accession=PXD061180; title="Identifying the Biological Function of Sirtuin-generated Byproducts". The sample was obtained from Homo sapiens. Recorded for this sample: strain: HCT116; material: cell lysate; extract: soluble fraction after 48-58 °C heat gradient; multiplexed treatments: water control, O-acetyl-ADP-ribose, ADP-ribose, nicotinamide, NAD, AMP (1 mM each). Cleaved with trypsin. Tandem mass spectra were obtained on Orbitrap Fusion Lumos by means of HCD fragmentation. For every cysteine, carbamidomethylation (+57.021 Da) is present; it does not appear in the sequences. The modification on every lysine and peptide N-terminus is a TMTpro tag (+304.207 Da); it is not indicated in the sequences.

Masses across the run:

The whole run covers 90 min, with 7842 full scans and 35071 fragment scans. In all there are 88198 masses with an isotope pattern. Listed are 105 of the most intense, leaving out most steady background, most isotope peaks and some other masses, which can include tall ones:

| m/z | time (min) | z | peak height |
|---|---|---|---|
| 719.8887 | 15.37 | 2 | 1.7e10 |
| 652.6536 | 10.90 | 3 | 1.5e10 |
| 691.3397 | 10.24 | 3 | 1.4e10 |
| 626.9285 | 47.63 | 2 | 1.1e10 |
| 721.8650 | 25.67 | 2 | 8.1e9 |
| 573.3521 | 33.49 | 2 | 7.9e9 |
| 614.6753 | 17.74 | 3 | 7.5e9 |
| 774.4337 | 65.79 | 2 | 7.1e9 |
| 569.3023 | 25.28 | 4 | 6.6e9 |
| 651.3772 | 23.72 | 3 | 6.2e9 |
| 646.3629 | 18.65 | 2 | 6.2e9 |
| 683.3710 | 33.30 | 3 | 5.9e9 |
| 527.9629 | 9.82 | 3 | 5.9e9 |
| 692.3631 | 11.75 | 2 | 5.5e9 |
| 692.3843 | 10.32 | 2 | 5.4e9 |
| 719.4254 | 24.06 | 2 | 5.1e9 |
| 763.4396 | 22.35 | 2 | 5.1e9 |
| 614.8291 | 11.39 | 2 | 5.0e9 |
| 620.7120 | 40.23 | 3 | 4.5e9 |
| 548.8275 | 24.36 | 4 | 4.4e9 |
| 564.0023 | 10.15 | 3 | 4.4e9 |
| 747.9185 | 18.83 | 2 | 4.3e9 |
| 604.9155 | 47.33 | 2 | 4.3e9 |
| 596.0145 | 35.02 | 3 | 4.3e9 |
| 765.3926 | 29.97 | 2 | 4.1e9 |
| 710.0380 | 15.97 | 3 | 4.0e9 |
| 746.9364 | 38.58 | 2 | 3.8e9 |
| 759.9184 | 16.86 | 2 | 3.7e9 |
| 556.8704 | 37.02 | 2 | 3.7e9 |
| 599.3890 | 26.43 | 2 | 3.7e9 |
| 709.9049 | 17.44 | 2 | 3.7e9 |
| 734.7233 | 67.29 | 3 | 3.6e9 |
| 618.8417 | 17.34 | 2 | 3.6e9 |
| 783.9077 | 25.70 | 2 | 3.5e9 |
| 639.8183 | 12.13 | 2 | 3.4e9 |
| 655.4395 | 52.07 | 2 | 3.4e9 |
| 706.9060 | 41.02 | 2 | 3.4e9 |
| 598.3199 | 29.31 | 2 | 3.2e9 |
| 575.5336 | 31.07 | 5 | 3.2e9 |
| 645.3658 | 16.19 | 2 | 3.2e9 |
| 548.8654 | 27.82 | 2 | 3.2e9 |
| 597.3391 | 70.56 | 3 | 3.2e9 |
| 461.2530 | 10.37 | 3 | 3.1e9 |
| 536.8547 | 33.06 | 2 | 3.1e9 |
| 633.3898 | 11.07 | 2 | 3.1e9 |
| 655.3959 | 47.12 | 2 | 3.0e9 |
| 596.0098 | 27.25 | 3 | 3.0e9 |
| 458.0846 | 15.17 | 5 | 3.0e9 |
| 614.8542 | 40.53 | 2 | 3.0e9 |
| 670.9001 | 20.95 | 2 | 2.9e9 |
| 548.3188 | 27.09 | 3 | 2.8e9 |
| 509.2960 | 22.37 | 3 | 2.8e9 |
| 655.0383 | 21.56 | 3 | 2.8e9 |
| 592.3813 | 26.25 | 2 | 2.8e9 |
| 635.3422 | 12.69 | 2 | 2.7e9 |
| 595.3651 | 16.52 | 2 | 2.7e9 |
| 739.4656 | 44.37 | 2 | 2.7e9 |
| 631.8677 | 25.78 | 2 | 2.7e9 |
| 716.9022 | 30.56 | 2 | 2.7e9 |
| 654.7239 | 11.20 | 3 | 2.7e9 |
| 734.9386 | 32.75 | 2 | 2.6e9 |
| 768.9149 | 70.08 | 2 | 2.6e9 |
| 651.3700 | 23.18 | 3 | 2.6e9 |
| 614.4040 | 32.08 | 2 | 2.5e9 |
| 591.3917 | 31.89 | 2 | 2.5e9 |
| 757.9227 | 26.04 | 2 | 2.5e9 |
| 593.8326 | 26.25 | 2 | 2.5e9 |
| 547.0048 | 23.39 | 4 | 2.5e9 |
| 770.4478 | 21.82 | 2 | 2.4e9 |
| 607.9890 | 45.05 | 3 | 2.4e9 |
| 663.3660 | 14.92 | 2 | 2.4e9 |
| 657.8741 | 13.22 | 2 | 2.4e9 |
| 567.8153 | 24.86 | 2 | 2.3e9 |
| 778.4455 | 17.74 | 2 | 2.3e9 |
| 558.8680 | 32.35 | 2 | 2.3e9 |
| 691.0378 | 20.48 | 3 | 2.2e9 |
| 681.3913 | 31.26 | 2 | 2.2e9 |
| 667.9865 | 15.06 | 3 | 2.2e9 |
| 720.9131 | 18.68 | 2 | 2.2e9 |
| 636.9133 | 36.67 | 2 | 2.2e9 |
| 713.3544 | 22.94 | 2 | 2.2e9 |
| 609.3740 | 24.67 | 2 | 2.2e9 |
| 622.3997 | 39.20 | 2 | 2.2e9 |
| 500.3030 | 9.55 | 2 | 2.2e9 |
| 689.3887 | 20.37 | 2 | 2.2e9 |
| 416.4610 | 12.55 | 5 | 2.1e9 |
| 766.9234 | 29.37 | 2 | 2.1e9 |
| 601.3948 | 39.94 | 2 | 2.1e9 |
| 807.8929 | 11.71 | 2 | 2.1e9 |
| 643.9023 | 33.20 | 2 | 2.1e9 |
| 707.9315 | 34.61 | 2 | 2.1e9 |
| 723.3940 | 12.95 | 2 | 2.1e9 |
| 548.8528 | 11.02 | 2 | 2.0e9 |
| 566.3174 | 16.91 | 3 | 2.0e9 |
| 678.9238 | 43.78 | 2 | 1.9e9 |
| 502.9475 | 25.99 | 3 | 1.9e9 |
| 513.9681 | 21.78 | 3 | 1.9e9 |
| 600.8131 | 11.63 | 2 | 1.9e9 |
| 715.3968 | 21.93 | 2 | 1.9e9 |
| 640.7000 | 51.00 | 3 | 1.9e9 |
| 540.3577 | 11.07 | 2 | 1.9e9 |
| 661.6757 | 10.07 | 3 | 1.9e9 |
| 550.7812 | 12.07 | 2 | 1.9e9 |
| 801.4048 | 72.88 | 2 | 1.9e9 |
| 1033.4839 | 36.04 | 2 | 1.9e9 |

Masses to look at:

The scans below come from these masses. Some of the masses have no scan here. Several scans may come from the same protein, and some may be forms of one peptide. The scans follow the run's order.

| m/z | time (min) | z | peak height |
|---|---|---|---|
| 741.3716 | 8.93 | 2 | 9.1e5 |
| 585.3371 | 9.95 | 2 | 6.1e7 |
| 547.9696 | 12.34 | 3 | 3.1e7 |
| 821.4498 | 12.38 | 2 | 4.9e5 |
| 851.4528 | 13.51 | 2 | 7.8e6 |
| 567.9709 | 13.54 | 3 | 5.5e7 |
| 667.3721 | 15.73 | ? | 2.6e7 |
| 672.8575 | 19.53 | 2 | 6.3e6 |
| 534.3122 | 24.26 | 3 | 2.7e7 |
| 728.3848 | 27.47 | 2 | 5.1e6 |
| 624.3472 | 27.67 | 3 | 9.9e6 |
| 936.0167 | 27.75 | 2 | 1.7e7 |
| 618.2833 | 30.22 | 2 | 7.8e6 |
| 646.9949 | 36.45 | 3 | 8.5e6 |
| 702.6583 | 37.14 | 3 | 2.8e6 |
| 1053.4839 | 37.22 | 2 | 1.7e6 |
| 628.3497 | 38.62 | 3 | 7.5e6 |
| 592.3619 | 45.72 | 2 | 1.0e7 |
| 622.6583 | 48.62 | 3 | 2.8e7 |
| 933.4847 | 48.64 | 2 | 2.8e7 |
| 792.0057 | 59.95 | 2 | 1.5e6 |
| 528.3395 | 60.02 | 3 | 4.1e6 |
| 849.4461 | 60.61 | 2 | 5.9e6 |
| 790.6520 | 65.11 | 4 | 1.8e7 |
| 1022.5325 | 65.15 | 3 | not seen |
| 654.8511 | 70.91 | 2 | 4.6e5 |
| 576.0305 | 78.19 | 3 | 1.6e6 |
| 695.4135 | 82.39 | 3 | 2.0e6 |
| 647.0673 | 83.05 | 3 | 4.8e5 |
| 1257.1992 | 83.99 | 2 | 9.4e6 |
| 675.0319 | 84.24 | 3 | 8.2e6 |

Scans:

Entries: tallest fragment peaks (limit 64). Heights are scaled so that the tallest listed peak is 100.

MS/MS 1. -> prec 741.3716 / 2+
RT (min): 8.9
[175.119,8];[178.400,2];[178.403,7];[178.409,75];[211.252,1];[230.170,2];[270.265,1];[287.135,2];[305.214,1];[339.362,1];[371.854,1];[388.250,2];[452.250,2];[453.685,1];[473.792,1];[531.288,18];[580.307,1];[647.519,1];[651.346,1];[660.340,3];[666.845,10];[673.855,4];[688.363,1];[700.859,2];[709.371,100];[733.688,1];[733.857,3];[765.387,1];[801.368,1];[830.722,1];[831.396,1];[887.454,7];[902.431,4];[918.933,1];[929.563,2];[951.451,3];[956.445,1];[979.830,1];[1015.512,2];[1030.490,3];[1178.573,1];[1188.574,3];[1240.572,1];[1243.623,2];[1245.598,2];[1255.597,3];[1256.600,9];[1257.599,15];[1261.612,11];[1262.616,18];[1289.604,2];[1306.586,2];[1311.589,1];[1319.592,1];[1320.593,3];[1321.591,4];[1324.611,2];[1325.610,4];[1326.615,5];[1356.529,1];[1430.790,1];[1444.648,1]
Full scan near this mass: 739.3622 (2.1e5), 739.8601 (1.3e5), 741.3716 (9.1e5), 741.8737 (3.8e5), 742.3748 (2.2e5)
Fragment annotation: y(1) +R = 175.119, y(4) +QVE = 531.288, y(7) +NAD = 831.396, y(8) +A = 902.431, y(9) +Q = 1030.490, b(1) +M(ox) = 452.250, b(2) +Q = 580.307, b(3) +A = 651.346, b(4) +N = 765.387, b(6) +AD = 951.451, b(8) +QV = 1178.573, y(2)-NH3 = 287.135, b(6)-CH4SO = 887.454, b(7)-CH4SO = 1015.512, b(9)-CH4SO = 1243.623, b(9)-H2O = 1289.604, prec-CH4SO++ = 709.371, cleaved tag = 305.214
First choice: M(ox)QANADQVER
Confidence: probable, 90%
Could also be: n/a
From: Envoplakin (EVPL, Q92817)

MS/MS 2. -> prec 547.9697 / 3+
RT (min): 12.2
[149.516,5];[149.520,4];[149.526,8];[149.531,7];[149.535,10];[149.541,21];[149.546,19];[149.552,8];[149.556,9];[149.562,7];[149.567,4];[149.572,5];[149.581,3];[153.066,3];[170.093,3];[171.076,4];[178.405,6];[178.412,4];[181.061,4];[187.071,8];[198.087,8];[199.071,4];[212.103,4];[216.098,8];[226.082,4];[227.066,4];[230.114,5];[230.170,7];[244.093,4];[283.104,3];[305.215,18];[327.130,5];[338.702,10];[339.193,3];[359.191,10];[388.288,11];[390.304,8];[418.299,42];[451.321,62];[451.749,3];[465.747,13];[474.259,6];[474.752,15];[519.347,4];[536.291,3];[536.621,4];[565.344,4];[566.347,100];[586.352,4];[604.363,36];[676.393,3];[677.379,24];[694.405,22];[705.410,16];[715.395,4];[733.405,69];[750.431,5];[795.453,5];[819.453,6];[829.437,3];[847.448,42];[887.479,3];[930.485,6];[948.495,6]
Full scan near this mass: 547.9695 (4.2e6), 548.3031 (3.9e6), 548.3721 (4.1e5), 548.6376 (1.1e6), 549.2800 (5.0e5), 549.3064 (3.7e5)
Fragment annotation: y(1) +K = 451.321, y(2) +D = 566.347, y(3) +Q = 694.405, y(4) +T = 795.453, b(1) +L = 418.299, b(3) +EG = 604.363, b(4) +E = 733.405, b(5) +N = 847.448, b(6) +T = 948.495, y(3)-H2O = 676.393, y(3)-NH3 = 677.379, y(3)-H2O++ = 338.702, y(3)-NH3++ = 339.193, b(3)-H2O = 586.352, b(4)-H2O = 715.395, b(5)-H2O = 829.437, b(6)-H2O = 930.485, a(1) = 390.304, a(2) = 519.347, a(4) = 705.410, a(5) = 819.453, EG internal = 187.071, NT-H2O internal = 198.087, TQ-H2O internal = 212.103, NT internal = 216.098, EN-H2O internal = 226.082, TQ internal = 230.114, EN internal = 244.093, cleaved tag = 305.215
First choice: LEGENTQDK
Confidence: secure, 99%
Could also be: n/a
From: Staphylococcal nuclease domain-containing protein 1 (SND1, Q7KZF4)

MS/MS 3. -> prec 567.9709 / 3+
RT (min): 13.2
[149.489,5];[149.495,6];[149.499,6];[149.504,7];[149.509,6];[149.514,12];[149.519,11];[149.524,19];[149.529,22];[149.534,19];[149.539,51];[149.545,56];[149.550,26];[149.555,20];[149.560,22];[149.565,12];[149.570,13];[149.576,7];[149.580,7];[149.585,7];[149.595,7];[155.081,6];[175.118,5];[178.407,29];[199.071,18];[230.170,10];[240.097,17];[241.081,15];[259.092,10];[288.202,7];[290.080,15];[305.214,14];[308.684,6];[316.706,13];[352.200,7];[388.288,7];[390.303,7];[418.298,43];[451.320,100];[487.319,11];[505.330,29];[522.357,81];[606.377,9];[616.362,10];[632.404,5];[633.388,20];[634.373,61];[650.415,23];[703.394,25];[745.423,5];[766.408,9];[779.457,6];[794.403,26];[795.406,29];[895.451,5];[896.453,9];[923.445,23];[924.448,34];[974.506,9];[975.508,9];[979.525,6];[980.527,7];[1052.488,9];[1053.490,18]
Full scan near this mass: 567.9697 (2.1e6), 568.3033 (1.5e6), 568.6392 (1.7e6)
Fragment annotation: y(1) +K = 451.320, y(2) +A = 522.357, y(3) +Q = 650.415, y(4) +E = 779.457, b(1) +L = 418.298, b(2) +S = 505.330, b(3) +E = 634.373, b(4) +C = 794.403, b(5) +E = 923.445, b(6) +E = 1052.488, y(3)-H2O = 632.404, y(3)-NH3 = 633.388, b(2)-H2O = 487.319, b(3)-H2O = 616.362, a(1) = 390.303, a(3) = 606.377, a(4) = 766.408, a(5) = 895.451, cleaved tag = 305.214
First choice: LSECEEQAK
Confidence: secure, 99%
Could also be: n/a
From: Staphylococcal nuclease domain-containing protein 1 (SND1, Q7KZF4)

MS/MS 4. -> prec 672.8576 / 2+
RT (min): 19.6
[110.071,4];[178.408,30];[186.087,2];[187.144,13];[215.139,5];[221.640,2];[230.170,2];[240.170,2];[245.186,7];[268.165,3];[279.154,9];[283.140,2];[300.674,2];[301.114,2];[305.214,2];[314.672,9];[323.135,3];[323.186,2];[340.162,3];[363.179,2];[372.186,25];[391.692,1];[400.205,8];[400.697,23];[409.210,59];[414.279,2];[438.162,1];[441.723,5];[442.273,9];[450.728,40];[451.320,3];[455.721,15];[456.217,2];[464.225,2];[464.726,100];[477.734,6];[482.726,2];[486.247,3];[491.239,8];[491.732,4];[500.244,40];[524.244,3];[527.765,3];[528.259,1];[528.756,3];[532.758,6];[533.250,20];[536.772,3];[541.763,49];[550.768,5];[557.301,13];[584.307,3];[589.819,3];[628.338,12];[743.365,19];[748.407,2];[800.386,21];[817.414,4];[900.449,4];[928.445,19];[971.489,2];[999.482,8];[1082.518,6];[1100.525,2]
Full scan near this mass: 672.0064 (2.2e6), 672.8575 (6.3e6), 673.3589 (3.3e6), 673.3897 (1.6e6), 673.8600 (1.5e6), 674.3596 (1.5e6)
Fragment annotation: y(2) +LL = 245.186, b(1) +H = 442.273, b(2) +D = 557.301, b(3) +A = 628.338, b(4) +D = 743.365, b(5) +G = 800.386, b(5)++ = 400.697, b(6) +Q = 928.445, b(6)++ = 464.726, b(7) +A = 999.482, b(7)++ = 500.244, b(8) +T = 1100.525, b(8)++ = 550.768, b(5)-H2O++ = 391.692, b(6)-H2O++ = 455.721, b(6)-NH3++ = 456.217, b(7)-H2O++ = 491.239, b(7)-NH3++ = 491.732, b(8)-H2O = 1082.518, b(8)-H2O++ = 541.763, a(1) = 414.279, a(6) = 900.449, a(7) = 971.489, GQ internal = 186.087, TL-CO internal = 187.144, TL internal = 215.139, DGQ internal = 301.114, imm(H) = 110.071, cleaved tag = 305.214
First choice: HDADGQATLL
Confidence: secure, 99%
Could also be: n/a
From: 26S proteasome non-ATPase regulatory subunit 3 (PSMD3, O43242)

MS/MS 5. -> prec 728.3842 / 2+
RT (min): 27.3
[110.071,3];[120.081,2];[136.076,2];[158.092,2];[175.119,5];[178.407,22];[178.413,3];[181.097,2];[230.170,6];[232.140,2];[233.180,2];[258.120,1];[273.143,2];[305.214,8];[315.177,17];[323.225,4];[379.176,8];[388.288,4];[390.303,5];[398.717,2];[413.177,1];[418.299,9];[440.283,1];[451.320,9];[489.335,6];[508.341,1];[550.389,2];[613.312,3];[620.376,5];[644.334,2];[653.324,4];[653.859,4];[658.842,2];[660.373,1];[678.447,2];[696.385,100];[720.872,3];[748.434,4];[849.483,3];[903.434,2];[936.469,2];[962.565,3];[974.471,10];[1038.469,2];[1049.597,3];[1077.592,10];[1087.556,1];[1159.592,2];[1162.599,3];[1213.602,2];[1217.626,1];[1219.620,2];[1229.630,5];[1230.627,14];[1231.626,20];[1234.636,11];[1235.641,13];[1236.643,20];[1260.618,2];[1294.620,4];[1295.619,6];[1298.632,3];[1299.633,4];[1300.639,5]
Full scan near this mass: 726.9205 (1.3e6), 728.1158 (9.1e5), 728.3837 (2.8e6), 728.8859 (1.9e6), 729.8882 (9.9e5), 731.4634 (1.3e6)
Fragment annotation: y(1) +R = 175.119, y(2) +G = 232.140, y(3) +M(ox) = 379.176, y(9) = 1038.469, b(1) +I = 418.299, b(2) +A = 489.335, b(3) +M = 620.376, b(4) +Q = 748.434, b(5) +T = 849.483, b(6) +L = 962.565, b(7) +D = 1077.592, y(1)-NH3 = 158.092, y(3)-CH4SO = 315.177, y(6)-CH4SO = 644.334, y(8)-CH4SO = 903.434, y(9)-CH4SO = 974.471, a(1) = 390.303, a(7) = 1049.597, prec-CH4SO++ = 696.385, cleaved tag = 305.214
First choice: IAMQTLDM(ox)GR
Confidence: secure, 99%
Could also be: n/a
From: Short-chain specific acyl-CoA dehydrogenase, mitochondrial (ACADS, P16219)

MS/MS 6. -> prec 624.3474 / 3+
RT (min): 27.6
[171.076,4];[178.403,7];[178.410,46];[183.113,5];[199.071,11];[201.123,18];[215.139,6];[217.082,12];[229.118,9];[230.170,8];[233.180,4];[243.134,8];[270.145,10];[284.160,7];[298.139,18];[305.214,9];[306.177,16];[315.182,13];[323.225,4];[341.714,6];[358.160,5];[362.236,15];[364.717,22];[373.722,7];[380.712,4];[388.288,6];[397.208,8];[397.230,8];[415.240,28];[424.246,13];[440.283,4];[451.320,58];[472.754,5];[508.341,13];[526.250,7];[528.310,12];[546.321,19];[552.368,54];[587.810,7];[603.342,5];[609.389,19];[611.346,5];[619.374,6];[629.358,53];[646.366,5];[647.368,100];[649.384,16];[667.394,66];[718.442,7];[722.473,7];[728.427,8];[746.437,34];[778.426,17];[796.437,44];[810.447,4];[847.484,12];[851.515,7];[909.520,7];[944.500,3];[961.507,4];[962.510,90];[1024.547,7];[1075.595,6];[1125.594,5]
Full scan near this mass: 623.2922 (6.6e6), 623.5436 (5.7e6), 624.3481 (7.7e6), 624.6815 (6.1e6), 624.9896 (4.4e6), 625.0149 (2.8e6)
Fragment annotation: y(1) +K = 451.320, y(2) +T = 552.368, y(3) +D = 667.394, y(4) +E = 796.437, y(5) +L = 909.520, y(6) +D = 1024.547, y(7) +T = 1125.594, b(1) +G = 362.236, b(3) +PS = 546.321, b(4) +T = 647.368, b(5) +V = 746.437, b(6) +T = 847.484, b(7) +D = 962.510, b(8) +L = 1075.595, y(3)-H2O = 649.384, y(4)-H2O = 778.426, b(3)-H2O = 528.310, b(4)-H2O = 629.358, b(5)-H2O = 728.427, b(7)-H2O = 944.500, a(4) = 619.374, a(5) = 718.442, TV-H2O internal = 183.113, TD-H2O internal = 199.071, TV internal = 201.123, LE-CO internal = 215.139, TD internal = 217.082, DL internal = 229.118, LE internal = 243.134, DLE internal = 358.160, cleaved tag = 305.214
First choice: GPSTVTDLEDTK
Confidence: secure, 99%
Could also be: n/a
From: AP-2 complex subunit alpha-2 (AP2A2, O94973)

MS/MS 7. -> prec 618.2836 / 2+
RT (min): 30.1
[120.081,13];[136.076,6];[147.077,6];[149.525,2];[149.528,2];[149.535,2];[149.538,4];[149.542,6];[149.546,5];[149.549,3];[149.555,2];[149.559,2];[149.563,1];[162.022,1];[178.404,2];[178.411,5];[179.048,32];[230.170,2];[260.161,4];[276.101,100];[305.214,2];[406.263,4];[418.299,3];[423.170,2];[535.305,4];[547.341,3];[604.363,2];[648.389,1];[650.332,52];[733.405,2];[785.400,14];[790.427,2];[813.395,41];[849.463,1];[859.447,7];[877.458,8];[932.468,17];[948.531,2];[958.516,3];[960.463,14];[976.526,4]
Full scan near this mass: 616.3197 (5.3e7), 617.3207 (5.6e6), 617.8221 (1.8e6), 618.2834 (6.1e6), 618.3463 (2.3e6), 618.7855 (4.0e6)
Fragment annotation: y(1) +C = 179.048, y(2) +P = 276.101, y(3) +F = 423.170, b(1) +T = 406.263, b(2) +E = 535.305, b(3) +D = 650.332, b(4) +Y = 813.395, b(5) +F = 960.463, a(4) = 785.400, a(5) = 932.468, imm(F) = 120.081, imm(Y) = 136.076, cleaved tag = 305.214
First choice: TEDYFPC
Confidence: secure, 99%
Could also be: n/a
From: Biogenesis of lysosome-related organelles complex 1 subunit 4 (BLOC1S4, Q9NUP1)

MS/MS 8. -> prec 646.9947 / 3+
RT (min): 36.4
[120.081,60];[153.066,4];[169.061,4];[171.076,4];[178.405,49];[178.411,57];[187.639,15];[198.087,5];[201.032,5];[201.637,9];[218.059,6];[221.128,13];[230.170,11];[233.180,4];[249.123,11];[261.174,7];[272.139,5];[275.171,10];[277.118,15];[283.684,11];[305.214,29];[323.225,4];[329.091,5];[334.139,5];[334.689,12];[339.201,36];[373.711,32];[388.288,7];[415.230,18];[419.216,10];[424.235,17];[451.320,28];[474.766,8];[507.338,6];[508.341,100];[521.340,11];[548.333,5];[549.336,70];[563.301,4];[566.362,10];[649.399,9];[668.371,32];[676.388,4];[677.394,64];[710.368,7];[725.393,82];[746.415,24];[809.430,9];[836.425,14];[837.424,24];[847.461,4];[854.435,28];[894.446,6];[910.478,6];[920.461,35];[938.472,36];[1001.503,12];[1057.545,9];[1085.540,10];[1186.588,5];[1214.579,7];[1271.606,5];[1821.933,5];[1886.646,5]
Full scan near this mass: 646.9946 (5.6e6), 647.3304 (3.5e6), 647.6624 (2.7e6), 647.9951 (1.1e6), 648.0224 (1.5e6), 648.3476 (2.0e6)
Fragment annotation: y(1) +K = 451.320, y(2) +G = 508.341, y(3) +C = 668.371, y(3)++ = 334.689, y(4) +G = 725.393, y(5) +E = 854.435, y(6) +F = 1001.503, b(2) +PF = 549.336, b(3) +Q = 677.394, b(4) +C = 837.424, b(5) +T = 938.472, b(6) +F = 1085.540, b(7) +E = 1214.579, b(8) +G = 1271.606, y(5)-H2O = 836.425, b(5)-H2O = 920.461, a(2) = 521.340, a(3) = 649.399, a(4) = 809.430, a(5) = 910.478, a(6) = 1057.545, a(7) = 1186.588, GC internal = 218.059, TF-CO internal = 221.128, TF internal = 249.123, FE internal = 277.118, FEG internal = 334.139, imm(F) = 120.081, cleaved tag = 305.214
First choice: PFQCTFEGCGK
Confidence: secure, 99%
Could also be: n/a
From: Transcriptional repressor protein YY1 (YY1, P25490) (or a close relative)

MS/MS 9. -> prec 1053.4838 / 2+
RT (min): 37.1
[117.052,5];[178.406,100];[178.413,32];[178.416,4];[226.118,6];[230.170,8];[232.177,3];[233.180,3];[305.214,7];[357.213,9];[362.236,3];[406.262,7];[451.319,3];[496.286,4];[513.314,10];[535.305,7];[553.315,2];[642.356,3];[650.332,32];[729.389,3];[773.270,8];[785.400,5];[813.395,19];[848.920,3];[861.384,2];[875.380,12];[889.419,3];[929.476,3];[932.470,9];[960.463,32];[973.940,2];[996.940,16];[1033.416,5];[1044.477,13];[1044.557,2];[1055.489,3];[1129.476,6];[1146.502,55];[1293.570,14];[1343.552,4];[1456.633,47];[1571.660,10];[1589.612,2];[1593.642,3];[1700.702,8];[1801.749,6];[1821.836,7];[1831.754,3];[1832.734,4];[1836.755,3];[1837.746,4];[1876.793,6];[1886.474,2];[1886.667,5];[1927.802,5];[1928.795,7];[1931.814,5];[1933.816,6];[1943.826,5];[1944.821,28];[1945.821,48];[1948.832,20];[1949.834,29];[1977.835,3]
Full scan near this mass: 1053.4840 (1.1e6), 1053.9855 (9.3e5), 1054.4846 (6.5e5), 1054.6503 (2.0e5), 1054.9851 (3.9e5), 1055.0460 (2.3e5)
Relative to scan 7, the neutral mass is about 870.40 Da heavier. Recurring here: that scan's b(1), b(2), b(3), b(4) and b(5). Shifted by that mass: scan 7's y(2) to 1146.502 (y(9) here), y(3) to 1293.570 (y(10) here).
Fragment annotation: y(3) +PQL = 357.213, y(4) +R = 513.314, y(5) +E = 642.356, y(6) +S = 729.389, y(7) +C = 889.419, y(9) +PC = 1146.502, y(10) +F = 1293.570, y(11) +Y = 1456.633, y(12) +D = 1571.660, y(13) +E = 1700.702, b(1) +T = 406.262, b(2) +E = 535.305, b(3) +D = 650.332, b(4) +Y = 813.395, b(5) +F = 960.463, b(10) = 1593.642, b(11)++ +R = 875.380, y(4)-NH3 = 496.286, y(9)-NH3 = 1129.476, a(4) = 785.400, a(5) = 932.470, prec-H2O++ = 1044.477, PQ internal = 226.118, cleaved tag = 305.214
First choice: TEDYFPCCSERPQL
Confidence: secure, 99%
Could also be: n/a
From: Biogenesis of lysosome-related organelles complex 1 subunit 4 (BLOC1S4, Q9NUP1)

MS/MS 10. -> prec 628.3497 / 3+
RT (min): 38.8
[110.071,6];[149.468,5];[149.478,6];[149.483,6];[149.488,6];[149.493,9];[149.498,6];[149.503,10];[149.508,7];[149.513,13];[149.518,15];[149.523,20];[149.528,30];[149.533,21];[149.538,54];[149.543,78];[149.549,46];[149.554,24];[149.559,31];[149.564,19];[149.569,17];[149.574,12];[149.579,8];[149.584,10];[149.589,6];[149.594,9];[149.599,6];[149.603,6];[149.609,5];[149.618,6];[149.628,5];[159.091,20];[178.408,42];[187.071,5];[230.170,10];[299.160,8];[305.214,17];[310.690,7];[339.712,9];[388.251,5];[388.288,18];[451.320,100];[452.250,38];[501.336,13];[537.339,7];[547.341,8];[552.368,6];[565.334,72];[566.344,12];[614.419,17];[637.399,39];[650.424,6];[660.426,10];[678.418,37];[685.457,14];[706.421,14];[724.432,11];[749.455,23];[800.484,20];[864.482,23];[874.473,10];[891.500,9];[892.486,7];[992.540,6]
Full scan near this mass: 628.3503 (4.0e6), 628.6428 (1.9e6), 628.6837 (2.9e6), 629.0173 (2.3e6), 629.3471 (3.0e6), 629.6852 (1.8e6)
Fragment annotation: y(1) +K = 451.320, y(2) +W = 637.399, y(3) +S(-h2o) = 706.421, y(5) +GQ = 891.500, b(1) +M(ox) = 452.250, b(2) +L = 565.334, b(3) +L = 678.418, b(4) +A = 749.455, b(5) +D = 864.482, b(6) +Q = 992.540, y(2)-NH3++ = 310.690, y(5)-NH3 = 874.473, b(2)-CH4SO = 501.336, b(3)-CH4SO = 614.419, b(4)-CH4SO = 685.457, b(5)-CH4SO = 800.484, a(2) = 537.339, a(3) = 650.424, imm(W) = 159.091, cleaved tag = 305.214
First choice: M(ox)LLADQGQS(-h2o)WK
Confidence: probable, 85%
Could also be: n/a
From: Glutathione S-transferase P (GSTP1, P09211)

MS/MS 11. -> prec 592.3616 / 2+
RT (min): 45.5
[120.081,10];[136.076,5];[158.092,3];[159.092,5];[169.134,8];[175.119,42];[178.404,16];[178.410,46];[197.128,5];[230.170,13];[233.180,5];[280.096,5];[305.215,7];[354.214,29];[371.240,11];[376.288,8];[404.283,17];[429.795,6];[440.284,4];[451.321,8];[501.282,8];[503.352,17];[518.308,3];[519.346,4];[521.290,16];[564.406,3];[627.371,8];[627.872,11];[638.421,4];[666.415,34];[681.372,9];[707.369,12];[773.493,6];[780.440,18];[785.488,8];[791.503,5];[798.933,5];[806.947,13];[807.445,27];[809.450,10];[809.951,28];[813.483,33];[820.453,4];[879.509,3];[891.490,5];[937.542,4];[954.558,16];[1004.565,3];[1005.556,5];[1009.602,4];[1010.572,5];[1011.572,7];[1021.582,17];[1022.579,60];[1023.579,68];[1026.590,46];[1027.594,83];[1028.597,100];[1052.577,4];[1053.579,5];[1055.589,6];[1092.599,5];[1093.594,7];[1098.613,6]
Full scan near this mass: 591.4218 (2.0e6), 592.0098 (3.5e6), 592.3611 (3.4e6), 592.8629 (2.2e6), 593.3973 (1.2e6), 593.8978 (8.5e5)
Fragment annotation: y(1) +R = 175.119, y(3) +PV = 371.240, y(4) +F = 518.308, y(5) +Y = 681.372, y(6) +V = 780.440, b(1) +V = 404.283, b(2) +V = 503.352, b(3) +Y = 666.415, b(4) +F = 813.483, b(6) +PV = 1009.602, y(1)-NH3 = 158.092, y(3)-NH3 = 354.214, y(4)-NH3 = 501.282, a(1) = 376.288, a(3) = 638.421, a(4) = 785.488, imm(F) = 120.081, imm(Y) = 136.076, cleaved tag = 305.215
First choice: VVYFPVR
Confidence: secure, 98%
Could also be: n/a
From: Glutathione S-transferase P (GSTP1, P09211)

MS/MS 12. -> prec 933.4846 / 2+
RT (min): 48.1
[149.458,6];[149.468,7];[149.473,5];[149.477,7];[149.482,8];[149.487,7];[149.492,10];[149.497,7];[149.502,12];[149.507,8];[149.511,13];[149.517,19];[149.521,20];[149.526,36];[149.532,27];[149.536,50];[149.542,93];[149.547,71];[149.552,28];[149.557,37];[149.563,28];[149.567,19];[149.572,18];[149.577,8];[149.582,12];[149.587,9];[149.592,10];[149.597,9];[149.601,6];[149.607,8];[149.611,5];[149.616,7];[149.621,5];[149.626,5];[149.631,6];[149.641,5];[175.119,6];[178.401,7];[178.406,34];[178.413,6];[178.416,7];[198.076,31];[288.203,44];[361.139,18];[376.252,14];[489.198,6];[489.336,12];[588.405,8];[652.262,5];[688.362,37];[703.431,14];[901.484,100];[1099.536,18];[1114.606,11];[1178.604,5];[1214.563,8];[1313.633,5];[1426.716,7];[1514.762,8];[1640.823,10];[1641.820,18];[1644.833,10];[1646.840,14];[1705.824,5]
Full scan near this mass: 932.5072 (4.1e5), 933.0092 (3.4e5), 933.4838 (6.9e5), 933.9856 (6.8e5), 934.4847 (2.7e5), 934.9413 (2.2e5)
Fragment annotation: y(1) +R = 175.119, y(2) +L = 288.203, y(6) = 688.362, b(1) +A = 376.252, b(2) +L = 489.336, b(3) +V = 588.405, b(4) +D = 703.431, b(8) = 1178.604, y(10)-CH4SO = 1099.536, y(11)-CH4SO = 1214.563, y(12)-CH4SO = 1313.633, y(13)-CH4SO = 1426.716, b(8)-CH4SO = 1114.606, b(12)-CH4SO = 1514.762, prec-CH4SO++ = 901.484
First choice: ALVDM(ox)VNDGVEDLR
Confidence: probable, 85%
Could also be: n/a
From: Glutathione S-transferase P (GSTP1, P09211)

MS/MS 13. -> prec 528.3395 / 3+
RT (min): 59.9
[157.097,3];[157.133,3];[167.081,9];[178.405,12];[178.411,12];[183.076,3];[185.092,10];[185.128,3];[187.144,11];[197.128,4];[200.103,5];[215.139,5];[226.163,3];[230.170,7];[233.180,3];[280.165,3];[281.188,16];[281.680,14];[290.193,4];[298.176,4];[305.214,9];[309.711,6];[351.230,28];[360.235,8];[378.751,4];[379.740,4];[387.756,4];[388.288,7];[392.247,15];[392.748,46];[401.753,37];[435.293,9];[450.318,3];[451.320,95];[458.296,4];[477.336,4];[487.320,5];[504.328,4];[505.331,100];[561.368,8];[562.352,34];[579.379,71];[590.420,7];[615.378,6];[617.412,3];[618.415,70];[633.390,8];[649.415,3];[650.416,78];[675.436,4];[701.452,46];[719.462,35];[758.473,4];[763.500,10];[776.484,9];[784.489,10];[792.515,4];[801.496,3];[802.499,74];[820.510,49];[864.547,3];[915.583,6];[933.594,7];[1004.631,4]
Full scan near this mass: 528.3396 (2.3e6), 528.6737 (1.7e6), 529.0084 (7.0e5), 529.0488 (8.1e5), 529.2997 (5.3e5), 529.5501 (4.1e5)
Fragment annotation: y(1) +K = 451.320, y(1)++ = 226.163, y(2) +Q = 579.379, y(2)++ = 290.193, y(3) +A = 650.416, y(4) +L = 763.500, y(5) +T = 864.547, b(1) +S = 392.247, b(2) +L = 505.331, b(3) +I = 618.415, b(4) +T = 719.462, b(5) +T = 820.510, b(6) +L = 933.594, b(7) +A = 1004.631, y(2)-H2O = 561.368, y(2)-NH3 = 562.352, y(2)-NH3++ = 281.680, y(3)-NH3 = 633.390, b(2)-H2O = 487.320, b(4)-H2O = 701.452, b(5)-H2O = 802.499, b(6)-H2O = 915.583, a(2) = 477.336, a(3) = 590.420, a(5) = 792.515, LA-CO internal = 157.133, LA internal = 185.128, IT-CO internal = 187.144, IT-H2O internal = 197.128, AQ internal = 200.103, IT internal = 215.139, cleaved tag = 305.214
First choice: SLITTLAQK
Confidence: secure, 99%
Could also be: n/a
From: AP-2 complex subunit alpha-2 (AP2A2, O94973)

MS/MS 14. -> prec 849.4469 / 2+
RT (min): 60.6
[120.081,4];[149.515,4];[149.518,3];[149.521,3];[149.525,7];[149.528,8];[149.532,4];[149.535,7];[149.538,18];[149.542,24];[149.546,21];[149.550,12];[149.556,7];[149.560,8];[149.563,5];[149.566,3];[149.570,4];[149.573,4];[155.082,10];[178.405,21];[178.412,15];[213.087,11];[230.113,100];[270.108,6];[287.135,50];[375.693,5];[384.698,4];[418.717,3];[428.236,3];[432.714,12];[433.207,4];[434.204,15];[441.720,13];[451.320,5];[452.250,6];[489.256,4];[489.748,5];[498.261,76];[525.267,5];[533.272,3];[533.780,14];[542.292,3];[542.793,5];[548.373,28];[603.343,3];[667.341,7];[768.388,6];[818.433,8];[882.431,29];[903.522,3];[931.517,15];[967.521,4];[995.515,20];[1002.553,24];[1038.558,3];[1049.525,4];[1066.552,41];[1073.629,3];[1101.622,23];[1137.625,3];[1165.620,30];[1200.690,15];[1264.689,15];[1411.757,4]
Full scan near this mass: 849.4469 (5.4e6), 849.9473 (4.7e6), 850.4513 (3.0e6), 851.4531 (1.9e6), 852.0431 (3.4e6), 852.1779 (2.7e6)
Fragment annotation: y(2) +PN = 230.113, y(3) +G = 287.135, y(4) +F = 434.204, y(5) +V = 533.272, y(8) +LAT = 818.433, b(1) +M(ox) = 452.250, b(8) = 1165.620, b(9) +V = 1264.689, b(10) +F = 1411.757, y(2)-NH3 = 213.087, y(3)-NH3 = 270.108, b(8)-CH4SO = 1101.622, b(9)-CH4SO = 1200.690, a(8) = 1137.625, imm(F) = 120.081
First choice: M(ox)SVQNLATVFGPN
Confidence: secure, 98%
Could also be: n/a
From: Rho GTPase-activating protein 24 (ARHGAP24, Q8N264) (or a close relative)

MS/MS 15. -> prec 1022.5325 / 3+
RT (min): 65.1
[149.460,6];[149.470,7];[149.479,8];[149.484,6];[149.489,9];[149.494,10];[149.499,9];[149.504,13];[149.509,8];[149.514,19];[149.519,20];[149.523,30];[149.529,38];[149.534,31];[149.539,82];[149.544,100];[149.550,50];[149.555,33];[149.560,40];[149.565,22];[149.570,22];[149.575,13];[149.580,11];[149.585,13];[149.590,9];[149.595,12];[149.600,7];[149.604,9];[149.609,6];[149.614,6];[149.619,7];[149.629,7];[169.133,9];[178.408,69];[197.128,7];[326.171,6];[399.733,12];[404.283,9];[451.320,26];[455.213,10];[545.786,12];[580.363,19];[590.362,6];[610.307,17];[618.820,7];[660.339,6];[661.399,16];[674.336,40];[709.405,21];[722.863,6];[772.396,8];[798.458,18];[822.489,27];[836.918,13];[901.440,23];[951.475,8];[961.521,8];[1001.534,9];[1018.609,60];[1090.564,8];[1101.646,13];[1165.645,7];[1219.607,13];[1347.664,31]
Fragment annotation: y(1) +K = 451.320, y(2) +E = 580.363, y(3) +E = 709.405, y(4) +L = 822.489, y(6) +PV = 1018.609, y(7) +M(ox) = 1165.645, b(1) +V = 404.283, b(2) +W = 590.362, b(3) +A = 661.399, b(4) +H = 798.458, b(4)++ = 399.733, b(5) +Y = 961.521, b(6) +E = 1090.564, b(6)++ = 545.786, b(7) +E = 1219.607, b(7)++ = 610.307, b(8) +Q = 1347.664, b(8)++ = 674.336, b(9)++ +P = 722.863, b(10)++ +V = 772.396, b(11)++ +E = 836.918, b(12)++ +E = 901.440, y(7)-CH4SO = 1101.646, PVE internal = 326.171, PVEE internal = 455.213
First choice: VWAHYEEQPVEEVM(ox)PVLEEK
Confidence: secure, 99%
Could also be: n/a
From: Staphylococcal nuclease domain-containing protein 1 (SND1, Q7KZF4)

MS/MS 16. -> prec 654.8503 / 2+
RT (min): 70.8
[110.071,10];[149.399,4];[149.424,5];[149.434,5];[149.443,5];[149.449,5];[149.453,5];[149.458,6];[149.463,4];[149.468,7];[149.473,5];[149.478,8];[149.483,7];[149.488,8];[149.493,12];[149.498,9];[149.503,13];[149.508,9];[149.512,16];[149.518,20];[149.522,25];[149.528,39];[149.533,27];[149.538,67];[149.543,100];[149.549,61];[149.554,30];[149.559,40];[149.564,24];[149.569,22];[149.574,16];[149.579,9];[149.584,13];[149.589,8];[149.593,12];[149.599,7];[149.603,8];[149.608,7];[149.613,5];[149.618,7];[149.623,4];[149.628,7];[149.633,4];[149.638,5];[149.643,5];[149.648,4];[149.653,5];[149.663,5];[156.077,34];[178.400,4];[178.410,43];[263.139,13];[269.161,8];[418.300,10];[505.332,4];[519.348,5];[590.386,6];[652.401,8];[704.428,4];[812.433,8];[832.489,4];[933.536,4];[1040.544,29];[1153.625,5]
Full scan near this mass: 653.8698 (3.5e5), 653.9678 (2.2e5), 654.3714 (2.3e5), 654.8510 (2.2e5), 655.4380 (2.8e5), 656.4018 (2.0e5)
Fragment annotation: y(1) +H = 156.077, y(2) +I = 269.161, b(1) +I = 418.300, b(2) +S = 505.332, b(3) +F = 652.401, b(4) +C = 812.433, b(6) +LD = 1040.544, b(7) +I = 1153.625, imm(H) = 110.071
First choice: ISFCLDIH
Confidence: favoured, 75%
Could also be: n/a
From: 26S proteasome non-ATPase regulatory subunit 3 (PSMD3, O43242), if the peptide is right

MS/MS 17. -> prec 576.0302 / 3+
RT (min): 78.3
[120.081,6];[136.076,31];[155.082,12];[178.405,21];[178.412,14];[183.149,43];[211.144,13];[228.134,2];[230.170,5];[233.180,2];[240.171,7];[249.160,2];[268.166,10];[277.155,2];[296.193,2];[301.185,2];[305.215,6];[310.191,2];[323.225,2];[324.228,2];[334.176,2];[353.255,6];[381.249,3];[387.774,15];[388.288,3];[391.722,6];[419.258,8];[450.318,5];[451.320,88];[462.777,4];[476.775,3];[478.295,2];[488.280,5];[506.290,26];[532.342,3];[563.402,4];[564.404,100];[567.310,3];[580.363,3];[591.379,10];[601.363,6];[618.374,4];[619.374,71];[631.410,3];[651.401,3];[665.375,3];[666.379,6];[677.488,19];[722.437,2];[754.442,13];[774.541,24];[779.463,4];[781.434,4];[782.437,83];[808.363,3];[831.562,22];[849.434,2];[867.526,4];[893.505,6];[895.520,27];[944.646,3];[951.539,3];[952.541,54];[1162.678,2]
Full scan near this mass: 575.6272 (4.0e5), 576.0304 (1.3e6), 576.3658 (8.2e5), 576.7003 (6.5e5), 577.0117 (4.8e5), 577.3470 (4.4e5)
Fragment annotation: y(1) +K = 451.320, y(2) +L = 564.404, y(3) +I = 677.488, y(4) +P = 774.541, y(4)++ = 387.774, y(5) +G = 831.562, y(6) +L = 944.646, b(1) +N = 419.258, b(2) +S = 506.290, b(3) +L = 619.374, b(4) +Y = 782.437, b(5) +L = 895.520, b(6) +G = 952.541, b(8) +PI = 1162.678, b(2)-H2O = 488.280, b(3)-H2O = 601.363, a(2) = 478.295, a(3) = 591.379, a(4) = 754.442, a(5) = 867.526, GP internal = 155.082, PI-CO internal = 183.149, PI internal = 211.144, LY-CO internal = 249.160, LGP internal = 268.166, LY internal = 277.155, PIL internal = 324.228, YLG internal = 334.176, LGPI internal = 381.249, imm(Y) = 136.076, cleaved tag = 305.215
First choice: NSLYLGPILK
Confidence: secure, 99%
Could also be: n/a
From: Short-chain specific acyl-CoA dehydrogenase, mitochondrial (ACADS, P16219)

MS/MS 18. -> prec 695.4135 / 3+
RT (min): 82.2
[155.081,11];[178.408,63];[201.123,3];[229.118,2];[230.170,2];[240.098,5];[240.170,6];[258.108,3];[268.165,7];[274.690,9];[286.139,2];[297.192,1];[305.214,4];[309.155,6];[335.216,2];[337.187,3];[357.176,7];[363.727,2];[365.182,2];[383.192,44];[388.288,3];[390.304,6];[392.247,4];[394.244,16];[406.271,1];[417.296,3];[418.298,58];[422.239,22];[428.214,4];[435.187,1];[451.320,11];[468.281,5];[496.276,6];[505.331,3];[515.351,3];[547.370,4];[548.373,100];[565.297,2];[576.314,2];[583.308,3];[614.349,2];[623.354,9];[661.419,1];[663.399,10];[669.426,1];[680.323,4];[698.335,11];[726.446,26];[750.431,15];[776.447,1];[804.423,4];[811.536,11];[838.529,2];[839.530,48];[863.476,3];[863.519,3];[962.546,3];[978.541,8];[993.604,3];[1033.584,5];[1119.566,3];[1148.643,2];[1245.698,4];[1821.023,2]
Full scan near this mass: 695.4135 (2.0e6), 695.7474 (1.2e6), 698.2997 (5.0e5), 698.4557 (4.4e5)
Fragment annotation: y(1) +K = 451.320, y(2) +P = 548.373, y(2)++ = 274.690, y(3) +D = 663.399, y(4) +S = 750.431, y(5) +L = 863.519, y(6) +D = 978.541, y(8) +GI = 1148.643, y(9) +P = 1245.698, y(9)++ = 623.354, b(1) +L = 418.298, b(2) +P = 515.351, b(4) +PG = 669.426, b(5) +G = 726.446, b(6) +I = 839.530, b(8) +PG = 993.604, y(9)-H2O++ = 614.349, a(1) = 390.304, a(6) = 811.536, PG internal = 155.081, LS internal = 201.123, ID internal = 229.118, GIP internal = 268.165, GID internal = 286.139, PPGG internal = 309.155, PGID internal = 383.192, PPGGI internal = 422.239, PGIDL internal = 496.276, PGIDLS internal = 583.308, cleaved tag = 305.214
First choice: LPPGGIPGIDLSDPK
Confidence: uncertain, 50%
Could also be: LPPGGLPGIDLSDPK (uncertain, 50%)
From: Transcriptional repressor protein YY1 (YY1, P25490) (or a close relative)

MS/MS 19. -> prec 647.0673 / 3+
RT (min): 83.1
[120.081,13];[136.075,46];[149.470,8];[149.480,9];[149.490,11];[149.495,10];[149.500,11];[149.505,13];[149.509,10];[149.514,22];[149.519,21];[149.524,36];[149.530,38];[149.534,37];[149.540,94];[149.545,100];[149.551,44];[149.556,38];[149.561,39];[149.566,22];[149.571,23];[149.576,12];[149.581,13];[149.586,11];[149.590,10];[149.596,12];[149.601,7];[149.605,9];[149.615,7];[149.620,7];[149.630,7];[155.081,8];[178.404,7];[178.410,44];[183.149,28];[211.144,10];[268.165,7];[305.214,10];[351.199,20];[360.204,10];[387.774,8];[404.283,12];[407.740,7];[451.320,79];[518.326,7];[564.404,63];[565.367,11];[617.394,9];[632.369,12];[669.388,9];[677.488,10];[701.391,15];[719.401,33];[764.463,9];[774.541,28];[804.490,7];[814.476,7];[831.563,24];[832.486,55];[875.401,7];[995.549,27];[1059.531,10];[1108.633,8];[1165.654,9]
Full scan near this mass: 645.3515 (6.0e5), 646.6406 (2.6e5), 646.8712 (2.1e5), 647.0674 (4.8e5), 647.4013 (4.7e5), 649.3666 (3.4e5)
Compared with scan 17, the neutral mass is about 213.11 Da heavier. The peaks in common include scan 17's y(1), y(2), y(3), y(4), y(4)++ and y(5). Shifted by that mass: scan 17's b(1) to 632.369 (b(3) here), b(2) to 719.401 (b(4) here), b(3) to 832.486 (b(5) here), b(4) to 995.549 (b(6) here), b(5) to 1108.633 (b(7) here).
Fragment annotation: y(1) +K = 451.320, y(2) +L = 564.404, y(3) +I = 677.488, y(4) +P = 774.541, y(4)++ = 387.774, y(5) +G = 831.563, b(1) +V = 404.283, b(2) +N = 518.326, b(3) +N = 632.369, b(4) +S = 719.401, b(5) +L = 832.486, b(6) +Y = 995.549, b(7) +L = 1108.633, b(8) +G = 1165.654, b(4)-H2O = 701.391, b(5)-H2O = 814.476, a(5) = 804.490, LGP internal = 268.165, imm(Y) = 136.075, cleaved tag = 305.214
First choice: VNNSLYLGPILK
Confidence: secure, 99%
Could also be: n/a
From: Short-chain specific acyl-CoA dehydrogenase, mitochondrial (ACADS, P16219)

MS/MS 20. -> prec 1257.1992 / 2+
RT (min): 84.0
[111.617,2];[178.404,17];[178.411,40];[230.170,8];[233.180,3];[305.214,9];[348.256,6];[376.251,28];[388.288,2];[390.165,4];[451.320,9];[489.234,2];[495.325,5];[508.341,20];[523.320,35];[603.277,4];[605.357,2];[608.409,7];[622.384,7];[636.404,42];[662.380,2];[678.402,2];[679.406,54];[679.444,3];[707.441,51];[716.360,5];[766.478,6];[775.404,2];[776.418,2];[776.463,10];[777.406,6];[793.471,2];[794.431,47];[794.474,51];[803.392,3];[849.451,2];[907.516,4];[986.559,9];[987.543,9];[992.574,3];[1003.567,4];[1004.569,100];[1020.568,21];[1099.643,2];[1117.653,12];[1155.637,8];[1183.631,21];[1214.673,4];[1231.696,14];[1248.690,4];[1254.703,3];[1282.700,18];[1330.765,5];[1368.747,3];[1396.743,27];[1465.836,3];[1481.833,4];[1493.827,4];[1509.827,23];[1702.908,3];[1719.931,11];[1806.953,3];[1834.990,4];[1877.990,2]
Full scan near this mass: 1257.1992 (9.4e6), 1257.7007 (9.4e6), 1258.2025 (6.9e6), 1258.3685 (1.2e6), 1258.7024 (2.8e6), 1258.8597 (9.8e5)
Fragment annotation: y(1) +K = 451.320, y(2) +G = 508.341, y(3) +N = 622.384, y(4) +G = 679.406, y(5) +N(deam) = 794.431, y(6) +I = 907.516, y(7) +P = 1004.569, y(8) +L = 1117.653, y(9) +N = 1231.696, y(10) +V = 1330.765, y(11) +Y = 1493.827, y(14) +SPE = 1806.953, y(15) +A = 1877.990, b(1) +A = 376.251, b(2) +F = 523.320, b(3) +L = 636.404, b(4) +A = 707.441, b(5) +S = 794.474, b(7) +PE = 1020.568, b(8) +Y = 1183.631, b(9) +V = 1282.700, b(10) +N = 1396.743, b(11) +L = 1509.827, b(14) +PIN(deam) = 1834.990, y(3)-NH3 = 605.357, y(4)-NH3 = 662.380, y(5)-NH3 = 777.406, y(7)-NH3 = 987.543, y(9)-NH3 = 1214.673, b(5)-H2O = 776.463, a(1) = 348.256, a(2) = 495.325, a(3) = 608.409, a(4) = 679.444, a(5) = 766.478, a(7) = 992.574, a(8) = 1155.637, a(9) = 1254.703, a(10) = 1368.747, a(11) = 1481.833, prec-NH3++ = 1248.690, PEY internal = 390.165, PEYV internal = 489.234, PEYVN internal = 603.277, PEYVNL internal = 716.360, cleaved tag = 305.214
First choice: AFLASPEYVNLPIN(deam)GNGK
Confidence: secure, 99%
Could also be: n/a
From: Glutathione S-transferase P (GSTP1, P09211)

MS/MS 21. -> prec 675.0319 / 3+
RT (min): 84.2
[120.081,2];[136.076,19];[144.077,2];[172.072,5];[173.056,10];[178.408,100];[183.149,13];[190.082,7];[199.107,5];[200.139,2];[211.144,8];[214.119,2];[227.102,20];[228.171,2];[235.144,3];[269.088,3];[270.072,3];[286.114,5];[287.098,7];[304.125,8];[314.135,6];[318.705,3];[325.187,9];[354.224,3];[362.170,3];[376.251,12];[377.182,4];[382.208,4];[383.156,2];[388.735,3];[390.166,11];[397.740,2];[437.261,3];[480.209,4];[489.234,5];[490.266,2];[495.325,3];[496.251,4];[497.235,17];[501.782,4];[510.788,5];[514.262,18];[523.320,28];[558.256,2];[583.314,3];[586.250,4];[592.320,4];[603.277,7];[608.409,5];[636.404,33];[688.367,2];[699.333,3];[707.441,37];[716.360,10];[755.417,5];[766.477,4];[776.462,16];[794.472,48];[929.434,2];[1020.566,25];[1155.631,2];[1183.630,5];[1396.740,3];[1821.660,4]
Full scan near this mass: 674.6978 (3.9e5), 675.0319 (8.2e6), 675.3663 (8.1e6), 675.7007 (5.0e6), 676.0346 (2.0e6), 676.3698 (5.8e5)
Against scan 20, this peptide measures about 490.31 Da lighter. Shared peaks include scan 20's b(1), b(2), b(3), b(4), b(5), b(7), b(8) and b(10). Shifted by that mass: scan 20's y(5) to 304.125 (y(3) here), y(7) to 514.262 (y(5) here).
Fragment annotation: y(2) +GN = 190.082, y(3) +N = 304.125, y(5) +PI = 514.262, b(1) +A = 376.251, b(2) +F = 523.320, b(3) +L = 636.404, b(4) +A = 707.441, b(5) +S = 794.472, b(7) +PE = 1020.566, b(8) +Y = 1183.630, b(10) +VN = 1396.740, y(2)-H2O = 172.072, y(2)-NH3 = 173.056, y(3)-H2O = 286.114, y(3)-NH3 = 287.098, y(5)-NH3 = 497.235, b(5)-H2O = 776.462, a(2) = 495.325, a(3) = 608.409, a(5) = 766.477, a(8) = 1155.631, LP-CO internal = 183.149, PE-CO internal = 199.107, LP internal = 211.144, VN internal = 214.119, PE internal = 227.102, SPE internal = 314.135, NLP internal = 325.187, YVN internal = 377.182, PING internal = 382.208, PEY internal = 390.166, PEYV internal = 489.234, YVNL internal = 490.266, PEYVN internal = 603.277, PEYVNL internal = 716.360, imm(F) = 120.081, imm(Y) = 136.076
First choice: AFLASPEYVNLPINGN
Confidence: secure, 99%
Could also be: n/a
From: Glutathione S-transferase P (GSTP1, P09211)

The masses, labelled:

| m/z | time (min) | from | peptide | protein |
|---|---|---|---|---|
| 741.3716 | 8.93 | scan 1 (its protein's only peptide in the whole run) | M(ox)QANADQVER | EVPL (rests on one peptide) |
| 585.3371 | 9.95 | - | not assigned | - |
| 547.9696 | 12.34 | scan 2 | LEGENTQDK | SND1 |
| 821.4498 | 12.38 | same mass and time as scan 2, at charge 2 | LEGENTQDK | SND1 |
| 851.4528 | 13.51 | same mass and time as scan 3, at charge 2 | LSECEEQAK | SND1 |
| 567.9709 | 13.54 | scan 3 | LSECEEQAK | SND1 |
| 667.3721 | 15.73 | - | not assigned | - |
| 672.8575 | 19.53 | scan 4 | HDADGQATLL | PSMD3 |
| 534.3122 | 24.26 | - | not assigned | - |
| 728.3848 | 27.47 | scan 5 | IAMQTLDM(ox)GR | ACADS |
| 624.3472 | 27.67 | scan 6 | GPSTVTDLEDTK | AP2A2 |
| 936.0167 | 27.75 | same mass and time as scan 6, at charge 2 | GPSTVTDLEDTK | AP2A2 |
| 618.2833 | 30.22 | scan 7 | TEDYFPC | BLOC1S4 |
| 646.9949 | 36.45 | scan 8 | PFQCTFEGCGK | YY1 (or a close relative) |
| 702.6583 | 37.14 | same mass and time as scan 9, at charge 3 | TEDYFPCCSERPQL | BLOC1S4 |
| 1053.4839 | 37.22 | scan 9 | TEDYFPCCSERPQL | BLOC1S4 |
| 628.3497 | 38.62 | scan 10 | M(ox)LLADQGQS(-h2o)WK | GSTP1 |
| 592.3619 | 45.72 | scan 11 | VVYFPVR | GSTP1 |
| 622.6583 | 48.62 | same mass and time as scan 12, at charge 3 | ALVDM(ox)VNDGVEDLR | GSTP1 |
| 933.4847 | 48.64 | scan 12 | ALVDM(ox)VNDGVEDLR | GSTP1 |
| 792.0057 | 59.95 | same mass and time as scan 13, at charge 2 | SLITTLAQK | AP2A2 |
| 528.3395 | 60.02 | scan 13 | SLITTLAQK | AP2A2 |
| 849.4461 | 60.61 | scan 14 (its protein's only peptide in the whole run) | M(ox)SVQNLATVFGPN | ARHGAP24 (or a close relative) (rests on one peptide) |
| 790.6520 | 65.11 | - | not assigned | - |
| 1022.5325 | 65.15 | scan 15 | VWAHYEEQPVEEVM(ox)PVLEEK | SND1 |
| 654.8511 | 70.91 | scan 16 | ISFCLDIH (uncertain) | PSMD3, if the peptide is right |
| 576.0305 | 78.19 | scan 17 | NSLYLGPILK | ACADS |
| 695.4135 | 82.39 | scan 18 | LPPGGIPGIDLSDPK (I or L uncertain) | YY1 (or a close relative) |
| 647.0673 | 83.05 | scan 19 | VNNSLYLGPILK | ACADS |
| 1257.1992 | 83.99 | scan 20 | AFLASPEYVNLPIN(deam)GNGK | GSTP1 |
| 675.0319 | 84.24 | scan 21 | AFLASPEYVNLPINGN | GSTP1 |

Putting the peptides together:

- Scans 2, 3 and 15: 3 peptides of Staphylococcal nuclease domain-containing protein 1 (SND1, Q7KZF4). These scans cover residues 149-157, 378-386 and 657-676 of its 910 residues.
- Scans 5, 17 and 19: 3 peptides of Short-chain specific acyl-CoA dehydrogenase, mitochondrial (ACADS, P16219). These scans cover residues 118-129 and 263-272 of its 412 residues.
- Scans 6 and 13: 2 peptides of AP-2 complex subunit alpha-2 (AP2A2, O94973). These scans cover residues 209-217 and 620-631 of its 939 residues.
- Scans 7 and 9: 2 peptides of Biogenesis of lysosome-related organelles complex 1 subunit 4 (BLOC1S4, Q9NUP1). These scans cover residues 204-217 of its 217 residues.
- Scans 8 and 18: 2 peptides of Transcriptional repressor protein YY1 (YY1, P25490). These scans cover residues 260-274 and 352-362 of its 414 residues. Each could also come from a close relative.
- Scans 10, 11, 12, 20 and 21: 5 peptides of Glutathione S-transferase P (GSTP1, P09211). These scans cover residues 6-12, 20-30, 88-101 and 192-209 of its 210 residues.